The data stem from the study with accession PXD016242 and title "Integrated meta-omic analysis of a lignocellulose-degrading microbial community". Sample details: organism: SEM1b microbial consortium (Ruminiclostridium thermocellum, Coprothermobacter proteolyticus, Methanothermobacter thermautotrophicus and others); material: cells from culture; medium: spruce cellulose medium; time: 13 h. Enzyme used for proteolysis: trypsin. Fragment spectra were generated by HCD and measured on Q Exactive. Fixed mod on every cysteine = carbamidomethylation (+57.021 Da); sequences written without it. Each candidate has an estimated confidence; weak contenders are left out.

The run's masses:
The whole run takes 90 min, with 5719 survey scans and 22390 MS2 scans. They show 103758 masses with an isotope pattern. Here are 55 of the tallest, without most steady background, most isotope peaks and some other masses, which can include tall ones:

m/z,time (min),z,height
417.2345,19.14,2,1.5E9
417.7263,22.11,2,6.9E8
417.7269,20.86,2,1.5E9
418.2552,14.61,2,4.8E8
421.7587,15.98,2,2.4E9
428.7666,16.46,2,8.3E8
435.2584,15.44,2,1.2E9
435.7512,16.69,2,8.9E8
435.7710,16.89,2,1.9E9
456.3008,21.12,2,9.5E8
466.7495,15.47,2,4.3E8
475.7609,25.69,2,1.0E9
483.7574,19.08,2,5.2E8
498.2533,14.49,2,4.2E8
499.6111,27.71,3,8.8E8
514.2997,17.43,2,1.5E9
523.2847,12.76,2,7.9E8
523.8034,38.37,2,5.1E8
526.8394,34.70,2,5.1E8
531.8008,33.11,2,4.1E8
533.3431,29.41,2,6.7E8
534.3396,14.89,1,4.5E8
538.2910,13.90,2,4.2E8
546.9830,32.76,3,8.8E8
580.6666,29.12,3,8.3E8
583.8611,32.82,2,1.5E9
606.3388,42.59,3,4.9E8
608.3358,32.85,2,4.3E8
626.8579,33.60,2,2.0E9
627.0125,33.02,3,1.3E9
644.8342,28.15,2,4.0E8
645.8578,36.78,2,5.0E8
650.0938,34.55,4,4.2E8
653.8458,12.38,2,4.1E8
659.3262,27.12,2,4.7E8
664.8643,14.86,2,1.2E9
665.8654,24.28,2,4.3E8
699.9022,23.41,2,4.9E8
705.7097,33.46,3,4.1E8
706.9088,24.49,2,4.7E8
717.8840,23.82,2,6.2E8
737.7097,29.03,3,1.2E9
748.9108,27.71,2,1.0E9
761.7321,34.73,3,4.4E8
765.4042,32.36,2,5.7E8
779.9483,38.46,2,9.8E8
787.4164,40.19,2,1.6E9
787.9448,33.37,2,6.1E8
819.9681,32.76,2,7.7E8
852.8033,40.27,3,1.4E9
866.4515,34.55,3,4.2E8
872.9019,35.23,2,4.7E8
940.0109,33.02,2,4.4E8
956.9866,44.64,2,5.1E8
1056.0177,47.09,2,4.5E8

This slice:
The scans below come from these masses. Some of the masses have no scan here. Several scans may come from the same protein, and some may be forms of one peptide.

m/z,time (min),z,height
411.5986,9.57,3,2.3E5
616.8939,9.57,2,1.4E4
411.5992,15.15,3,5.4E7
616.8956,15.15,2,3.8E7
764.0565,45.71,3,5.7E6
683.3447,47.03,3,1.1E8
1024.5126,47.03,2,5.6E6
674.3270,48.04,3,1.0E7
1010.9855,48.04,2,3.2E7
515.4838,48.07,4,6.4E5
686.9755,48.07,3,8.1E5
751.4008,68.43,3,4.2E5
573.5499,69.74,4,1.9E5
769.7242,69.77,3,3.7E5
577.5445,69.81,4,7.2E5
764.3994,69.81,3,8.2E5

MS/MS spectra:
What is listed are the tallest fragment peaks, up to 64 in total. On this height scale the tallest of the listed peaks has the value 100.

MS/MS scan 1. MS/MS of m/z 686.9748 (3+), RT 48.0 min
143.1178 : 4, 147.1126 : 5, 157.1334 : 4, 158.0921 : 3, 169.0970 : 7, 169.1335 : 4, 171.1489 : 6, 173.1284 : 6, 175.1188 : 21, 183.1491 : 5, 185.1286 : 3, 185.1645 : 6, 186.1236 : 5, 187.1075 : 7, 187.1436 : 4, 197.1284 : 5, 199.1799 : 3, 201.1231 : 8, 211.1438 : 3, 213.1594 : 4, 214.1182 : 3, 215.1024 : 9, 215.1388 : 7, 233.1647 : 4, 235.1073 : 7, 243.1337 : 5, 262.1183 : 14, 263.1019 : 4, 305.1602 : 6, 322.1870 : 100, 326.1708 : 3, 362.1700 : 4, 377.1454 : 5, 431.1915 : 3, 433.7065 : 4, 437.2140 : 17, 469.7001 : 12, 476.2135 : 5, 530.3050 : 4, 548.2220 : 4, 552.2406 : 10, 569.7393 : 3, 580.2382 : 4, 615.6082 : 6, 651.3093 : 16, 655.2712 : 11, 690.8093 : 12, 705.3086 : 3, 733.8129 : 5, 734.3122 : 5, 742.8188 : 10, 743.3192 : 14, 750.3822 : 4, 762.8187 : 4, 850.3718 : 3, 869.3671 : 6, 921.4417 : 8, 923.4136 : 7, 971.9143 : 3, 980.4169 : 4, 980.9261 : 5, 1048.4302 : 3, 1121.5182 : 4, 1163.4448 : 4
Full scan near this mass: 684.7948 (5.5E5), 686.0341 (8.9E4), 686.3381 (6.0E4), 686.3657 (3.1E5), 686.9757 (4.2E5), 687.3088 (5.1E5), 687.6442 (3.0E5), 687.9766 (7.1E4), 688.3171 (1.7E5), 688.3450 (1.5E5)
Plausible peptides:
  VDFNVPLDAEGNVVDDFR and a calcium ion in place of two protons (+37.947 Da), position not fixed by the fragments [good, 90%]
Ions assigned:
175.12 y1
322.19 y2
437.21 y3
552.24 y4
651.31 y5
750.38 y6
921.44 y8
1121.52 y10
742.82 y13 2+
615.61 y16 3+
980.42 y17 2+
215.10 b2
362.17 b3
476.21 b4
158.09 y1-NH3
305.16 y2-NH3
733.81 y13-H2O 2+
734.31 y13-NH3 2+
971.91 y17-NH3 2+
187.11 a2
169.13 int(VP-CO)
183.15 int(PL-CO)
186.12 int(NV-CO)
197.13 int(VP)
211.14 int(PL)
214.12 int(NV)
235.11 int(DF-CO)
262.12 int(FN)
263.10 int(DF)
377.15 int(DFN)
743.32 y13 2+ iso1
980.93 y17 2+ iso1

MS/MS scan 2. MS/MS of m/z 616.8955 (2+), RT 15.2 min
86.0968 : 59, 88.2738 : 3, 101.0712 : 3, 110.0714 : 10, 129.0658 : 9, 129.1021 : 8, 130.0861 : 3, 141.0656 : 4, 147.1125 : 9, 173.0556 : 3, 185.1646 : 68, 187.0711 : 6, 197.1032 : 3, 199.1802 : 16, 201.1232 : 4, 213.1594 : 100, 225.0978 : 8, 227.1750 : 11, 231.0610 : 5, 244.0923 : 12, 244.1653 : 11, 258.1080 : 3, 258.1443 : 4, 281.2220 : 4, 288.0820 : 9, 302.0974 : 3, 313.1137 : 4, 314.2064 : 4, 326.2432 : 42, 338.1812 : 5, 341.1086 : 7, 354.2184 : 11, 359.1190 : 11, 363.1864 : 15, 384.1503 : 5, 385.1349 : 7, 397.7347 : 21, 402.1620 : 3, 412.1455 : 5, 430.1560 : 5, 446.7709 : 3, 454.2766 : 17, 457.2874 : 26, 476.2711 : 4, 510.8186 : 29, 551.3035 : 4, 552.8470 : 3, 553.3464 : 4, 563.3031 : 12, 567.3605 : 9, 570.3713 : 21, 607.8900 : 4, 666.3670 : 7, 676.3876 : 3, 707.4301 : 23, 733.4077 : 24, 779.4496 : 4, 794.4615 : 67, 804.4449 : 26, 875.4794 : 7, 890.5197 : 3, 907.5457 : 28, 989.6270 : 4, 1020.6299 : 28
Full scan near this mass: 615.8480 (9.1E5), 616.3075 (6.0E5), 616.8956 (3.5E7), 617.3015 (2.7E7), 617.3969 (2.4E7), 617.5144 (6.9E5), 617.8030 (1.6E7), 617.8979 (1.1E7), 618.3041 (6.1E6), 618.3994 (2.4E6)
Plausible peptides:
  VILISHLGRPK [firm, 99%]
Ions assigned:
147.11 y1
244.17 y2
457.29 y4
570.37 y5
707.43 y6
354.22 y6 2+
794.46 y7
397.73 y7 2+
907.55 y8
454.28 y8 2+
1020.63 y9
510.82 y9 2+
567.36 y10 2+
213.16 b2
326.24 b3
989.63 b9
129.10 y1-H2O
130.09 y1-NH3
553.35 y5-NH3
890.52 y8-NH3
185.16 a2
607.89 parent-H2O 2+
197.10 int(SH-CO)
199.18 int(IL-CO)
201.12 int(IS)
225.10 int(SH)
227.18 int(IL)
314.21 int(LIS)
338.18 int(ISH)
86.10 imm. L/I
110.07 imm. H
Likely co-fragmented peptide: AGDDAAGLSISEK, 2+, precursor 617.30. Ions: b2 129.07, b3 244.09, b4 359.12, y3 363.19, b5 430.16, y4 476.27, y5 563.30, y6 676.39, y7 733.41, y8 804.44, y9 875.48

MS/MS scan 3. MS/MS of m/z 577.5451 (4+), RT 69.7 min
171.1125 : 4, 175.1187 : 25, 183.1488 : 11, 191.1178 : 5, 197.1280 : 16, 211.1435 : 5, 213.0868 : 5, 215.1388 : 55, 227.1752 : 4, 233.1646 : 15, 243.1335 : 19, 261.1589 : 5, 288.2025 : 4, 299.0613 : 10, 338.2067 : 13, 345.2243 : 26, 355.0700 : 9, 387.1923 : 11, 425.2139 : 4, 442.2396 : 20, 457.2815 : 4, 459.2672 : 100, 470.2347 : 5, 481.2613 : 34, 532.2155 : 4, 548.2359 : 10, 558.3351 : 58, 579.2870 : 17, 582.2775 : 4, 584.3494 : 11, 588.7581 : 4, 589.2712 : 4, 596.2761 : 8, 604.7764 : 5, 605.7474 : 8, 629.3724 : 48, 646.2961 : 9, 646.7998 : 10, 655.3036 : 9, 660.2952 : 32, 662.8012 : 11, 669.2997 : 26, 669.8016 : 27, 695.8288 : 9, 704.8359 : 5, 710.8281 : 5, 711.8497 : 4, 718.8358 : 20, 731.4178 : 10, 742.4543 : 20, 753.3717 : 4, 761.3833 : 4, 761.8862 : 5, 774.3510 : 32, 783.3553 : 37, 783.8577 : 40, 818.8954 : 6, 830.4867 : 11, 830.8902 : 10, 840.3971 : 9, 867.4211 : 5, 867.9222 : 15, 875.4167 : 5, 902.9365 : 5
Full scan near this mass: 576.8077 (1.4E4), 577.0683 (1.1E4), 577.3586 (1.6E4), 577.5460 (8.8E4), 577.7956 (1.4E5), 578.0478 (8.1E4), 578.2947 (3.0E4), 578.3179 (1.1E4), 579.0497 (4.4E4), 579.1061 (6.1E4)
Plausible peptides:
  EILFAPDVVGEEVELAVNGLR with a calcium ion in place of two protons (+37.947 Da) (unlocalised) [good, 90%]
Ions assigned:
175.12 y1
288.20 y2
345.22 y3
459.27 y4
558.34 y5
629.37 y6
742.45 y7
711.85 y13 2+
761.38 y14 2+
818.90 y15 2+
867.42 y16 2+
902.94 y17 2+
243.13 b2
442.24 y4-NH3
338.21 b3-H2O
215.14 a2
171.11 int(AV)
213.09 int(PD)
227.18 int(IL)
233.16 int(LF-CO)
261.16 int(LF)
761.89 y14 2+ iso1

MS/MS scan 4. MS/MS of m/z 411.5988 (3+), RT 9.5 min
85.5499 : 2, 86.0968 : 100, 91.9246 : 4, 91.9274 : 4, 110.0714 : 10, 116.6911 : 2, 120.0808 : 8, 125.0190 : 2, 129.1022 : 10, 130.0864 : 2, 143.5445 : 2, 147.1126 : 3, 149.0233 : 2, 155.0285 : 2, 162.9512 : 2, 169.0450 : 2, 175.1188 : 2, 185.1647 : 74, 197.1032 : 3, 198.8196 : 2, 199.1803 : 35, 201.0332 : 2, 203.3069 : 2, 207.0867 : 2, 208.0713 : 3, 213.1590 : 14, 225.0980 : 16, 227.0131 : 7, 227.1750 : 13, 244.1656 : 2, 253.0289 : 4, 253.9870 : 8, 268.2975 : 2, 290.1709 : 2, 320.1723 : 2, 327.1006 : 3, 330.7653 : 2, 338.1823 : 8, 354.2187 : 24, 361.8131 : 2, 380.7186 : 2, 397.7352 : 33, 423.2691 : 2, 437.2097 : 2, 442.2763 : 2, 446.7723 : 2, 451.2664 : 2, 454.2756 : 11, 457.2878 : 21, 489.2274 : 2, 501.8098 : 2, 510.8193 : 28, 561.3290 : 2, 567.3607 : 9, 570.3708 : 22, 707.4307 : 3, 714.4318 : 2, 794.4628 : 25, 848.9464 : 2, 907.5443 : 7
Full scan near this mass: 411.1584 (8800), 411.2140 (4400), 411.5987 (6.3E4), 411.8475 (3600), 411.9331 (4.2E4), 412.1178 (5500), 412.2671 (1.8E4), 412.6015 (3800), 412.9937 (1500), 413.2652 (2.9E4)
The same neutral mass as scan 2, at another charge, but 6 min earlier. The peaks in common include scan 2's y6, y6 2+, y7, y7 2+, y8, y8 2+, y9 2+ and y10 2+.
Plausible peptides:
  VILISHLGRPK [firm, 99%]
Ions assigned:
147.11 y1
244.17 y2
457.29 y4
570.37 y5
707.43 y6
354.22 y6 2+
794.46 y7
397.74 y7 2+
907.54 y8
454.28 y8 2+
510.82 y9 2+
567.36 y10 2+
213.16 b2
129.10 y1-H2O
130.09 y1-NH3
501.81 y9-H2O 2+
185.16 a2
197.10 int(SH-CO)
199.18 int(IL-CO)
207.09 int(SH-H2O)
225.10 int(SH)
227.18 int(IL)
320.17 int(ISH-H2O)
338.18 int(ISH)
451.27 int(LISH)
86.10 imm. L/I
110.07 imm. H

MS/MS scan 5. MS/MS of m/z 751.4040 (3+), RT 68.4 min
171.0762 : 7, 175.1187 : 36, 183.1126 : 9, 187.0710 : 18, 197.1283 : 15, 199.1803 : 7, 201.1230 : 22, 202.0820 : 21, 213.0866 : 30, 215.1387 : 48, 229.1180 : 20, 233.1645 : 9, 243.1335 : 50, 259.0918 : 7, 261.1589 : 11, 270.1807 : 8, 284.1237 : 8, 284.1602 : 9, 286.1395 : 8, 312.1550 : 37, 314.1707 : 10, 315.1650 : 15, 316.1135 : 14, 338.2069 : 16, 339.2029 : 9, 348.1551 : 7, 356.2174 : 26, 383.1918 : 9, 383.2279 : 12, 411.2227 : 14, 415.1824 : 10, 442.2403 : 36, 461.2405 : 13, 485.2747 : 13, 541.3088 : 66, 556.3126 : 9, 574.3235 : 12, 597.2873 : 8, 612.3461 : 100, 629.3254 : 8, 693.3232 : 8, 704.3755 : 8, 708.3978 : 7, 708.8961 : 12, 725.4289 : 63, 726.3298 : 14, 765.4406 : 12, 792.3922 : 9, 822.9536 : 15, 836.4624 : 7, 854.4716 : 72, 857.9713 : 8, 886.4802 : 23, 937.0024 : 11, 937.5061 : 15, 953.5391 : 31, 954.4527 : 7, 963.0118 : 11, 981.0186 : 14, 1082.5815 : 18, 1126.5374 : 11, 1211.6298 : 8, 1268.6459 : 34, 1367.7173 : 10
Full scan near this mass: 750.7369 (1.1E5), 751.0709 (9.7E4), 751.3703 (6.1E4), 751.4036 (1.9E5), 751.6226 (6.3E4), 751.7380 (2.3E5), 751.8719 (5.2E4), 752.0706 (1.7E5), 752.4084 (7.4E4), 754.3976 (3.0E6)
Plausible peptides:
  EILFAPDVVGEEVELAVN(-17.03)GLR [fair, 70%]
Ions assigned:
175.12 y1
442.24 y4
541.31 y5
612.35 y6
725.43 y7
854.47 y8
953.54 y9
1082.58 y10
1211.63 y11
1268.65 y12
1367.72 y13
243.13 b2
356.22 b3
574.32 b5
708.40 y7-NH3
836.46 y8-H2O
338.21 b3-H2O
485.27 b4-H2O
556.31 b5-H2O
215.14 a2
187.07 int(GE)
201.12 int(EV-CO)
213.09 int(PD)
229.12 int(EV)
233.16 int(LF-CO)
259.09 int(EE)
261.16 int(LF)
284.12 int(APD)
286.14 int(VGE)
312.16 int(PDV)
314.17 int(DVV)
316.11 int(GEE)
383.19 int(APDV)
411.22 int(PDVV)
415.18 int(VGEE)
597.29 int(PDVVGE)

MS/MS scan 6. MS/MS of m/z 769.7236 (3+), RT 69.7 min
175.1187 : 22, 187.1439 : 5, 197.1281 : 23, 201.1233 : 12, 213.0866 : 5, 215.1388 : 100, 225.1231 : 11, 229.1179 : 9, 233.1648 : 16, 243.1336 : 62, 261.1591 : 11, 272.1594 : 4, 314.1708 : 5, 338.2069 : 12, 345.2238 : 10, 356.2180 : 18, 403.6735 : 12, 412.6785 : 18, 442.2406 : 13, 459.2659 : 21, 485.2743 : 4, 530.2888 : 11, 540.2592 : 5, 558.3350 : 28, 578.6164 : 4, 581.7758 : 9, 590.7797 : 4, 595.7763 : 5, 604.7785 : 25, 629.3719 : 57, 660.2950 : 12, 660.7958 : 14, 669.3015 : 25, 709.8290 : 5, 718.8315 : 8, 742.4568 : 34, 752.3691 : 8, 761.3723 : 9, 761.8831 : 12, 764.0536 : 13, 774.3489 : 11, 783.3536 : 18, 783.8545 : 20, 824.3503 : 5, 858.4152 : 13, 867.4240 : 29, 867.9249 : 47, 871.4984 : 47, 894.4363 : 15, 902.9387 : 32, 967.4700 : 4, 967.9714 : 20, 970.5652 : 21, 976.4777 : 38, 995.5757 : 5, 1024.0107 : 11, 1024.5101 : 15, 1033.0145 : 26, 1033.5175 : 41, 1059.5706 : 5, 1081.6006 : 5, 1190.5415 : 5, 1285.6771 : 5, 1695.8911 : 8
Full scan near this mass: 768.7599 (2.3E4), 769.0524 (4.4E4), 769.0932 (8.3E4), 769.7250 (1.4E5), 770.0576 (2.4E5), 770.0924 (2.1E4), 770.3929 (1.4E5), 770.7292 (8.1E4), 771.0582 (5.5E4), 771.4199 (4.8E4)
The same neutral mass as scan 3, in a different charge state and at about the same time. A modification may sit on another residue here, which would move the fragments between the two sites. Recurring here: that scan's y1, y3, y4, y5, y6, y7, y16 2+ and y17 2+.
Plausible peptides:
  EILFAPDVVGEEVELAVNGLR with a calcium ion in place of two protons (+37.947 Da); the site is not settled [good, 90%]
Ions assigned:
175.12 y1
345.22 y3
459.27 y4
558.34 y5
629.37 y6
742.46 y7
871.50 y8
970.57 y9
1285.68 y12
867.42 y16 2+
902.94 y17 2+
976.48 y18 2+
1033.01 y19 2+
243.13 b2
356.22 b3
824.35 b7
442.24 y4-NH3
1081.60 y10-H2O
858.42 y16-H2O 2+
967.47 y18-H2O 2+
1024.01 y19-H2O 2+
1024.51 y19-NH3 2+
225.12 b2-H2O
338.21 b3-H2O
485.27 b4-H2O
1190.54 b11-H2O
215.14 a2
764.05 parent-NH3 3+
201.12 int(EV-CO)
229.12 int(EV)
233.16 int(LF-CO)
261.16 int(LF)
314.17 int(ELA)
867.92 y16 2+ iso1
1033.52 y19 2+ iso1

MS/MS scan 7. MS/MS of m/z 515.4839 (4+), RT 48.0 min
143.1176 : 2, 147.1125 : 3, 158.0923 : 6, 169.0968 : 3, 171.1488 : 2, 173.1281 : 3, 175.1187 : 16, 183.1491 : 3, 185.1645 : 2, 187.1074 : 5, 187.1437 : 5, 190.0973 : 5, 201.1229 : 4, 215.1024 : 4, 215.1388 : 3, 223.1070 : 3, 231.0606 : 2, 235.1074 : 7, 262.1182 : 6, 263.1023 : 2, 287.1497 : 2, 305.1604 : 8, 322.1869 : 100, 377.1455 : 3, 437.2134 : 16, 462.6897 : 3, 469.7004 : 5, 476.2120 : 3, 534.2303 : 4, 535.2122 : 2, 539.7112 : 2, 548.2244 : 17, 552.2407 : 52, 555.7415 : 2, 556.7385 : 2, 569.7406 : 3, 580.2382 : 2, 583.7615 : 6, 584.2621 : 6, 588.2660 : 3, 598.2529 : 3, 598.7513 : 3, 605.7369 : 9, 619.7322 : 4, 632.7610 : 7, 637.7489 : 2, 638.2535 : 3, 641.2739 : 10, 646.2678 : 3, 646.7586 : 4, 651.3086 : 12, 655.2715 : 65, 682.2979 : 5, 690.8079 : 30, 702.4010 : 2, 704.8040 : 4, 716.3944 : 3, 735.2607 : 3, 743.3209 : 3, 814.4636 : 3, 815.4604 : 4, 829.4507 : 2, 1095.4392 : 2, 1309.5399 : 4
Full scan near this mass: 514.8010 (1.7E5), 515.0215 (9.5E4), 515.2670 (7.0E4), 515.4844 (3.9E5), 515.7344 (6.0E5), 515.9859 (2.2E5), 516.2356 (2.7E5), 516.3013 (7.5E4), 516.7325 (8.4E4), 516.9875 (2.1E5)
The same neutral mass as scan 1, in a different charge state and at about the same time. Recurring here: that scan's b2, b4, y1, y2, y3, y4 and y5.
Plausible peptides:
  VDFNVPLDAEGNVVDDFR plus a calcium ion in place of two protons (+37.947 Da), site not determined [good, 90%]
Ions assigned:
175.12 y1
322.19 y2
437.21 y3
552.24 y4
651.31 y5
637.75 y11 2+
215.10 b2
476.21 b4
1309.54 b12
158.09 y1-NH3
305.16 y2-NH3
534.23 y4-H2O
535.21 y4-NH3
187.11 a2
231.06 int(DD)
235.11 int(DF-CO)
262.12 int(FN)
263.10 int(DF)
377.15 int(DFN)
638.25 y11 2+ iso1

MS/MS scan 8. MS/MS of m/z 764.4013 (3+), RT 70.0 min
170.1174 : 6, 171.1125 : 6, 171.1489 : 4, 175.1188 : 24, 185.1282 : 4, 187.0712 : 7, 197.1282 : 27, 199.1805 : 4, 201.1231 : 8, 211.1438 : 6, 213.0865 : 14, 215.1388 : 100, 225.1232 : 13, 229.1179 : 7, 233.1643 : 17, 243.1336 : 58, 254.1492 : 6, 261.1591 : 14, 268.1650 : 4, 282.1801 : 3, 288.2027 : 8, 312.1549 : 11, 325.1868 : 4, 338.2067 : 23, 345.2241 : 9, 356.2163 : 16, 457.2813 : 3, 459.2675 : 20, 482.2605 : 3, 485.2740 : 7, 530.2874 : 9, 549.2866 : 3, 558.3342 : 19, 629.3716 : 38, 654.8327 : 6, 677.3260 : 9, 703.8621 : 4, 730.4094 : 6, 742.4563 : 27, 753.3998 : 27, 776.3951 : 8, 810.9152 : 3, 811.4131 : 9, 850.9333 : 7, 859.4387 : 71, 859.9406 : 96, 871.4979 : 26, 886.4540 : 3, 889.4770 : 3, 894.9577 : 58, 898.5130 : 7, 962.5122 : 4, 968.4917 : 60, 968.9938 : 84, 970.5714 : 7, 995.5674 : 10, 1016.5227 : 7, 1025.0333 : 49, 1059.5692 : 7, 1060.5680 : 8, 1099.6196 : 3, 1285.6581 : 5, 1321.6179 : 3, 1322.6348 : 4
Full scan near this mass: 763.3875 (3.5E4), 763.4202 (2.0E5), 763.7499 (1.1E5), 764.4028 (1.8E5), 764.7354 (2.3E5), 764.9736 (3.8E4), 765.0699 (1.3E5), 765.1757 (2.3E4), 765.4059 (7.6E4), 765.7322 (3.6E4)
Against scan 6, the neutral mass is about 15.97 Da lighter. The peaks in common include scan 6's y1, y3, y4, y5, y6, y7, y8 and y9. Shifted by that mass, divided by the ion's charge: scan 6's y16 2+ to 859.44, y17 2+ to 894.96, y18 2+ to 968.49, y19 2+ to 1025.03.
Plausible peptides:
  EILFAPDVVGEEVELAVNGLR plus a sodium ion in place of a proton (+21.982 Da), site not determined [good, 90%]
Ions assigned:
175.12 y1
288.20 y2
345.22 y3
459.27 y4
558.33 y5
629.37 y6
742.46 y7
871.50 y8
970.57 y9
703.86 y13 2+
753.40 y14 2+
810.92 y15 2+
859.44 y16 2+
894.96 y17 2+
968.49 y18 2+
1025.03 y19 2+
243.13 b2
356.22 b3
1321.62 b12
850.93 y16-NH3 2+
1016.52 y19-NH3 2+
225.12 b2-H2O
338.21 b3-H2O
485.27 b4-H2O
215.14 a2
171.11 int(AV)
185.13 int(LA)
201.12 int(EV-CO)
213.09 int(PD)
229.12 int(EV)
233.16 int(LF-CO)
261.16 int(LF)
312.15 int(PDV)
859.94 y16 2+ iso1
968.99 y18 2+ iso1

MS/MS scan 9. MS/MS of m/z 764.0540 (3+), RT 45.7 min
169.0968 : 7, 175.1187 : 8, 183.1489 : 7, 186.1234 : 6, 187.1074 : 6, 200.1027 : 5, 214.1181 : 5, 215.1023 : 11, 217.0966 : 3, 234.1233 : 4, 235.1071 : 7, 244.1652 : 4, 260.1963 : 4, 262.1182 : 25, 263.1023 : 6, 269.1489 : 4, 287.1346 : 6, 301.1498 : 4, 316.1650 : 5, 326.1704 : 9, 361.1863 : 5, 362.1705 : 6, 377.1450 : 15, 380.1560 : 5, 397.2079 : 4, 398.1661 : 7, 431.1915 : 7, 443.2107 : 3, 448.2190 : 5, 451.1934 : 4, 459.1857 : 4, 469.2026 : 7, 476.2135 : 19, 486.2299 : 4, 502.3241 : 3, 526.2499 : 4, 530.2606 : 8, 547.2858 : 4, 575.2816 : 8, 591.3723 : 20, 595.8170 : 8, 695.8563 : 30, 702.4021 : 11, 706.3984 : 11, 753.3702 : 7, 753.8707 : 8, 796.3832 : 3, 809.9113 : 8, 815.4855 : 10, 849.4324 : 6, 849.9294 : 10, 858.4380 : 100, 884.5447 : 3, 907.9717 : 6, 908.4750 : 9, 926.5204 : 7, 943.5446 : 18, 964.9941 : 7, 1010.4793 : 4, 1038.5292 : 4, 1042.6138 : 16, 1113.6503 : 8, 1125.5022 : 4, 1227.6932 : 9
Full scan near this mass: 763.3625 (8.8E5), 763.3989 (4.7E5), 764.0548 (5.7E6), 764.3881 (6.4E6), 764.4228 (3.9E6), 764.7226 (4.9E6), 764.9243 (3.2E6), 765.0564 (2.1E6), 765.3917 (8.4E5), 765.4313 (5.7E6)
Relative to scan 7, this peptide measures about 231.23 Da heavier. Recurring here: that scan's b2, b4 and y1. Moved by the same mass, divided by the ion's charge: scan 7's y11 2+ to 753.37 (y13 2+ here).
Plausible peptides:
  VDFNVPLDAEGNVVDDFRIR [firm, 99%]
Ions assigned:
175.12 y1
591.37 y4
706.40 y5
595.82 y10 2+
695.86 y12 2+
753.37 y13 2+
809.91 y14 2+
858.44 y15 2+
907.97 y16 2+
964.99 y17 2+
1038.53 y18 2+
215.10 b2
362.17 b3
476.21 b4
575.28 b5
849.43 y15-H2O 2+
849.93 y15-NH3 2+
459.19 b4-NH3
187.11 a2
448.22 a4
547.29 a5
186.12 int(NV-CO)
214.12 int(NV)
234.12 int(FN-CO)
235.11 int(DF-CO)
262.12 int(FN)
263.10 int(DF)
326.17 int(PLD)
361.19 int(FNV)
377.15 int(DFN)
397.21 int(PLDA)
526.25 int(PLDAE)
753.87 y13 2+ iso1
908.48 y16 2+ iso1
Likely co-fragmented peptide: GAATNAVQIAEELIK, 2+, precursor 764.42. Ions: b3 200.10, y2 260.20, b4 301.15, b6 486.23, y4 502.32, y6 702.40, y7 815.49, y8 943.54, y9 1042.61, y10 1113.65, y11 1227.69

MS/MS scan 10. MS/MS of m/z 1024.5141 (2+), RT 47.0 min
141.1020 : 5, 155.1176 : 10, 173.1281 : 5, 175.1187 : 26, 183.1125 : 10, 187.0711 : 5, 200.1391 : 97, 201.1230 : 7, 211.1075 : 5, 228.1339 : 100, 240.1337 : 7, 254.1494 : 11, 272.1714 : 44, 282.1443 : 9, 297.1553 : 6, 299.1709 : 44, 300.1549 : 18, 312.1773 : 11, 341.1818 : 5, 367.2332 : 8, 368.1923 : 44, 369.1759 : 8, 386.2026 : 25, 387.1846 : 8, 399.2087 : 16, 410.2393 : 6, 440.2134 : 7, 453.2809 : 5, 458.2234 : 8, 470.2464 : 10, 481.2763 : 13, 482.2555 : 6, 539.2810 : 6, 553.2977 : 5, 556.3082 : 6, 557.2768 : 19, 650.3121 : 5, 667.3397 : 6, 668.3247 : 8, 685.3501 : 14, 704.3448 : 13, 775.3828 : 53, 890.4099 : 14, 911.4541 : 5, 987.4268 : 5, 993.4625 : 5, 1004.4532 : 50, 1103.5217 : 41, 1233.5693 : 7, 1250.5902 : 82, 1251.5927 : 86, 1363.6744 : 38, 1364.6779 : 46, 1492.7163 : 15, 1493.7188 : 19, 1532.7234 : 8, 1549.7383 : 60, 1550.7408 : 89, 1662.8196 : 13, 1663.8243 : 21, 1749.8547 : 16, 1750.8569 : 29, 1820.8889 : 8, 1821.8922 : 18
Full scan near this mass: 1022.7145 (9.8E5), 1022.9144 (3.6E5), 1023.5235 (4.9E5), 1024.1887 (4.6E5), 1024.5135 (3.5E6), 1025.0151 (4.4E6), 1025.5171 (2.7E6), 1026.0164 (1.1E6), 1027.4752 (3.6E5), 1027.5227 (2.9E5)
Plausible peptides:
  NIASLGEIFVNDAFSASHR [firm, 99%]
Ions assigned:
175.12 y1
312.18 y2
399.21 y3
470.25 y4
557.28 y5
704.34 y6
775.38 y7
890.41 y8
1004.45 y9
1103.52 y10
1250.59 y11
1363.67 y12
1492.72 y13
1549.74 y14
1662.82 y15
1749.85 y16
1820.89 y17
228.13 b2
299.17 b3
386.20 b4
556.31 b6
685.35 b7
987.43 y9-NH3
1233.57 y11-NH3
1532.72 y14-NH3
211.11 b2-NH3
282.14 b3-NH3
368.19 b4-H2O
369.18 b4-NH3
481.28 b5-H2O
482.26 b5-NH3
539.28 b6-NH3
667.34 b7-H2O
668.32 b7-NH3
200.14 a2
173.13 int(SL-CO)
183.11 int(SL-H2O)
187.07 int(GE)
201.12 int(SL)
300.15 int(LGE)
387.18 int(SLGE)
1251.59 y11 iso1
1364.68 y12 iso1
1493.72 y13 iso1
1550.74 y14 iso1
1663.82 y15 iso1
1750.86 y16 iso1
1821.89 y17 iso1

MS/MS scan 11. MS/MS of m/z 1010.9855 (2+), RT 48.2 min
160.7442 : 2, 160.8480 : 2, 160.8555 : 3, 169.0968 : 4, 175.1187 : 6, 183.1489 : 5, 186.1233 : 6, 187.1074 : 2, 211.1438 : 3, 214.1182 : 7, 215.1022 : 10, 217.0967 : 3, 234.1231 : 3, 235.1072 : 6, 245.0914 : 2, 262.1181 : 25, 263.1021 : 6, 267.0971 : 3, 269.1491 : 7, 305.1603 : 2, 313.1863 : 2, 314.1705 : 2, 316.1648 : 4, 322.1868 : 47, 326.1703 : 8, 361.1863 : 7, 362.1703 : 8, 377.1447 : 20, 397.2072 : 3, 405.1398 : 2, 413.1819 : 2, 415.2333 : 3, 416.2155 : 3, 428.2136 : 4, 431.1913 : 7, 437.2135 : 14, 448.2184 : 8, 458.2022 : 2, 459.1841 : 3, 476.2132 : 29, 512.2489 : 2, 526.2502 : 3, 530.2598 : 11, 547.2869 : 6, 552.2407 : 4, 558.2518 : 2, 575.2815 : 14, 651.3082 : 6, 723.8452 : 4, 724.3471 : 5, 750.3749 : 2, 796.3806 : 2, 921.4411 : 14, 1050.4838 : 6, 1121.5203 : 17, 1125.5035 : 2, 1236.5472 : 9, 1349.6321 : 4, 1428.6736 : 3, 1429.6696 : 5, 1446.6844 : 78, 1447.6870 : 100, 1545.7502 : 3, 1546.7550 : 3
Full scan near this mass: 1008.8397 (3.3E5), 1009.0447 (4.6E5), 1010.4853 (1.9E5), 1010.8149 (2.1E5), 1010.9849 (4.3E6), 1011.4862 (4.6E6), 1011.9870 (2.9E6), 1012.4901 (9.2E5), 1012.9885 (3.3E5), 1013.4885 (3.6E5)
Relative to scan 1, the neutral mass is about 37.95 Da lighter. Recurring here: that scan's y1, y2, y3, y4, y5, y6, y8 and y10. Moved by the same mass, divided by the ion's charge: that scan's y13 2+ to 723.85.
Plausible peptides:
  VDFNVPLDAEGNVVDDFR [firm, 99%]
Ions assigned:
175.12 y1
322.19 y2
437.21 y3
552.24 y4
651.31 y5
750.37 y6
921.44 y8
1050.48 y9
1121.52 y10
1236.55 y11
1349.63 y12
1446.68 y13
723.85 y13 2+
1545.75 y14
215.10 b2
362.17 b3
476.21 b4
575.28 b5
305.16 y2-NH3
1428.67 y13-H2O
1429.67 y13-NH3
458.20 b4-H2O
459.18 b4-NH3
558.25 b5-NH3
187.11 a2
448.22 a4
547.29 a5
183.15 int(PL-CO)
186.12 int(NV-CO)
211.14 int(PL)
214.12 int(NV)
234.12 int(FN-CO)
235.11 int(DF-CO)
262.12 int(FN)
263.10 int(DF)
313.19 int(NVV)
314.17 int(VVD)
326.17 int(PLD)
361.19 int(FNV)
377.14 int(DFN)
397.21 int(PLDA)
428.21 int(NVVD)
526.25 int(PLDAE)
724.35 y13 2+ iso1
1447.69 y13 iso1
1546.76 y14 iso1

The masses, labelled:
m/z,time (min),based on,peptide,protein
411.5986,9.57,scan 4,VILISHLGRPK,pgk
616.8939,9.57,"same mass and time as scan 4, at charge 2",VILISHLGRPK,pgk
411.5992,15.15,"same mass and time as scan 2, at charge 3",VILISHLGRPK,pgk
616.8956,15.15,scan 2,VILISHLGRPK,pgk
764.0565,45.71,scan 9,VDFNVPLDAEGNVVDDFRIR,pgk
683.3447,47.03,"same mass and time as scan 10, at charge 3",NIASLGEIFVNDAFSASHR,pgk
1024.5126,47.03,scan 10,NIASLGEIFVNDAFSASHR,pgk
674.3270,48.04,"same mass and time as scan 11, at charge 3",VDFNVPLDAEGNVVDDFR,pgk
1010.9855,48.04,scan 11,VDFNVPLDAEGNVVDDFR,pgk
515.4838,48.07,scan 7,"VDFNVPLDAEGNVVDDFR, carrying a calcium ion in place of two protons (+37.947 Da) at an undetermined site",pgk
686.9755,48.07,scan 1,"VDFNVPLDAEGNVVDDFR, carrying a calcium ion in place of two protons (+37.947 Da) at an undetermined site",pgk
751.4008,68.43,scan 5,EILFAPDVVGEEVELAVN(-17.03)GLR (uncertain),"pgk, if the peptide is right"
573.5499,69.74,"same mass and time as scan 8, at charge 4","EILFAPDVVGEEVELAVNGLR, carrying a sodium ion in place of a proton (+21.982 Da) at an undetermined site",pgk
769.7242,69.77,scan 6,"EILFAPDVVGEEVELAVNGLR plus a calcium ion in place of two protons (+37.947 Da), site not determined",pgk
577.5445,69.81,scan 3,EILFAPDVVGEEVELAVNGLR with a calcium ion in place of two protons (+37.947 Da); the site is not settled,pgk
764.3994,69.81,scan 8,EILFAPDVVGEEVELAVNGLR with a sodium ion in place of a proton (+21.982 Da) (unlocalised),pgk

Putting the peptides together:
- Scans 1, 2, 3, 4, 6, 7, 8, 9, 10 and 11: 5 peptides of Phosphoglycerate kinase (pgk, B5Y8I0, Coprothermobacter proteolyticus). These scans cover residues 20-39, 55-65, 88-108 and 134-152 of its 393 residues. Scan 5 may belong here too.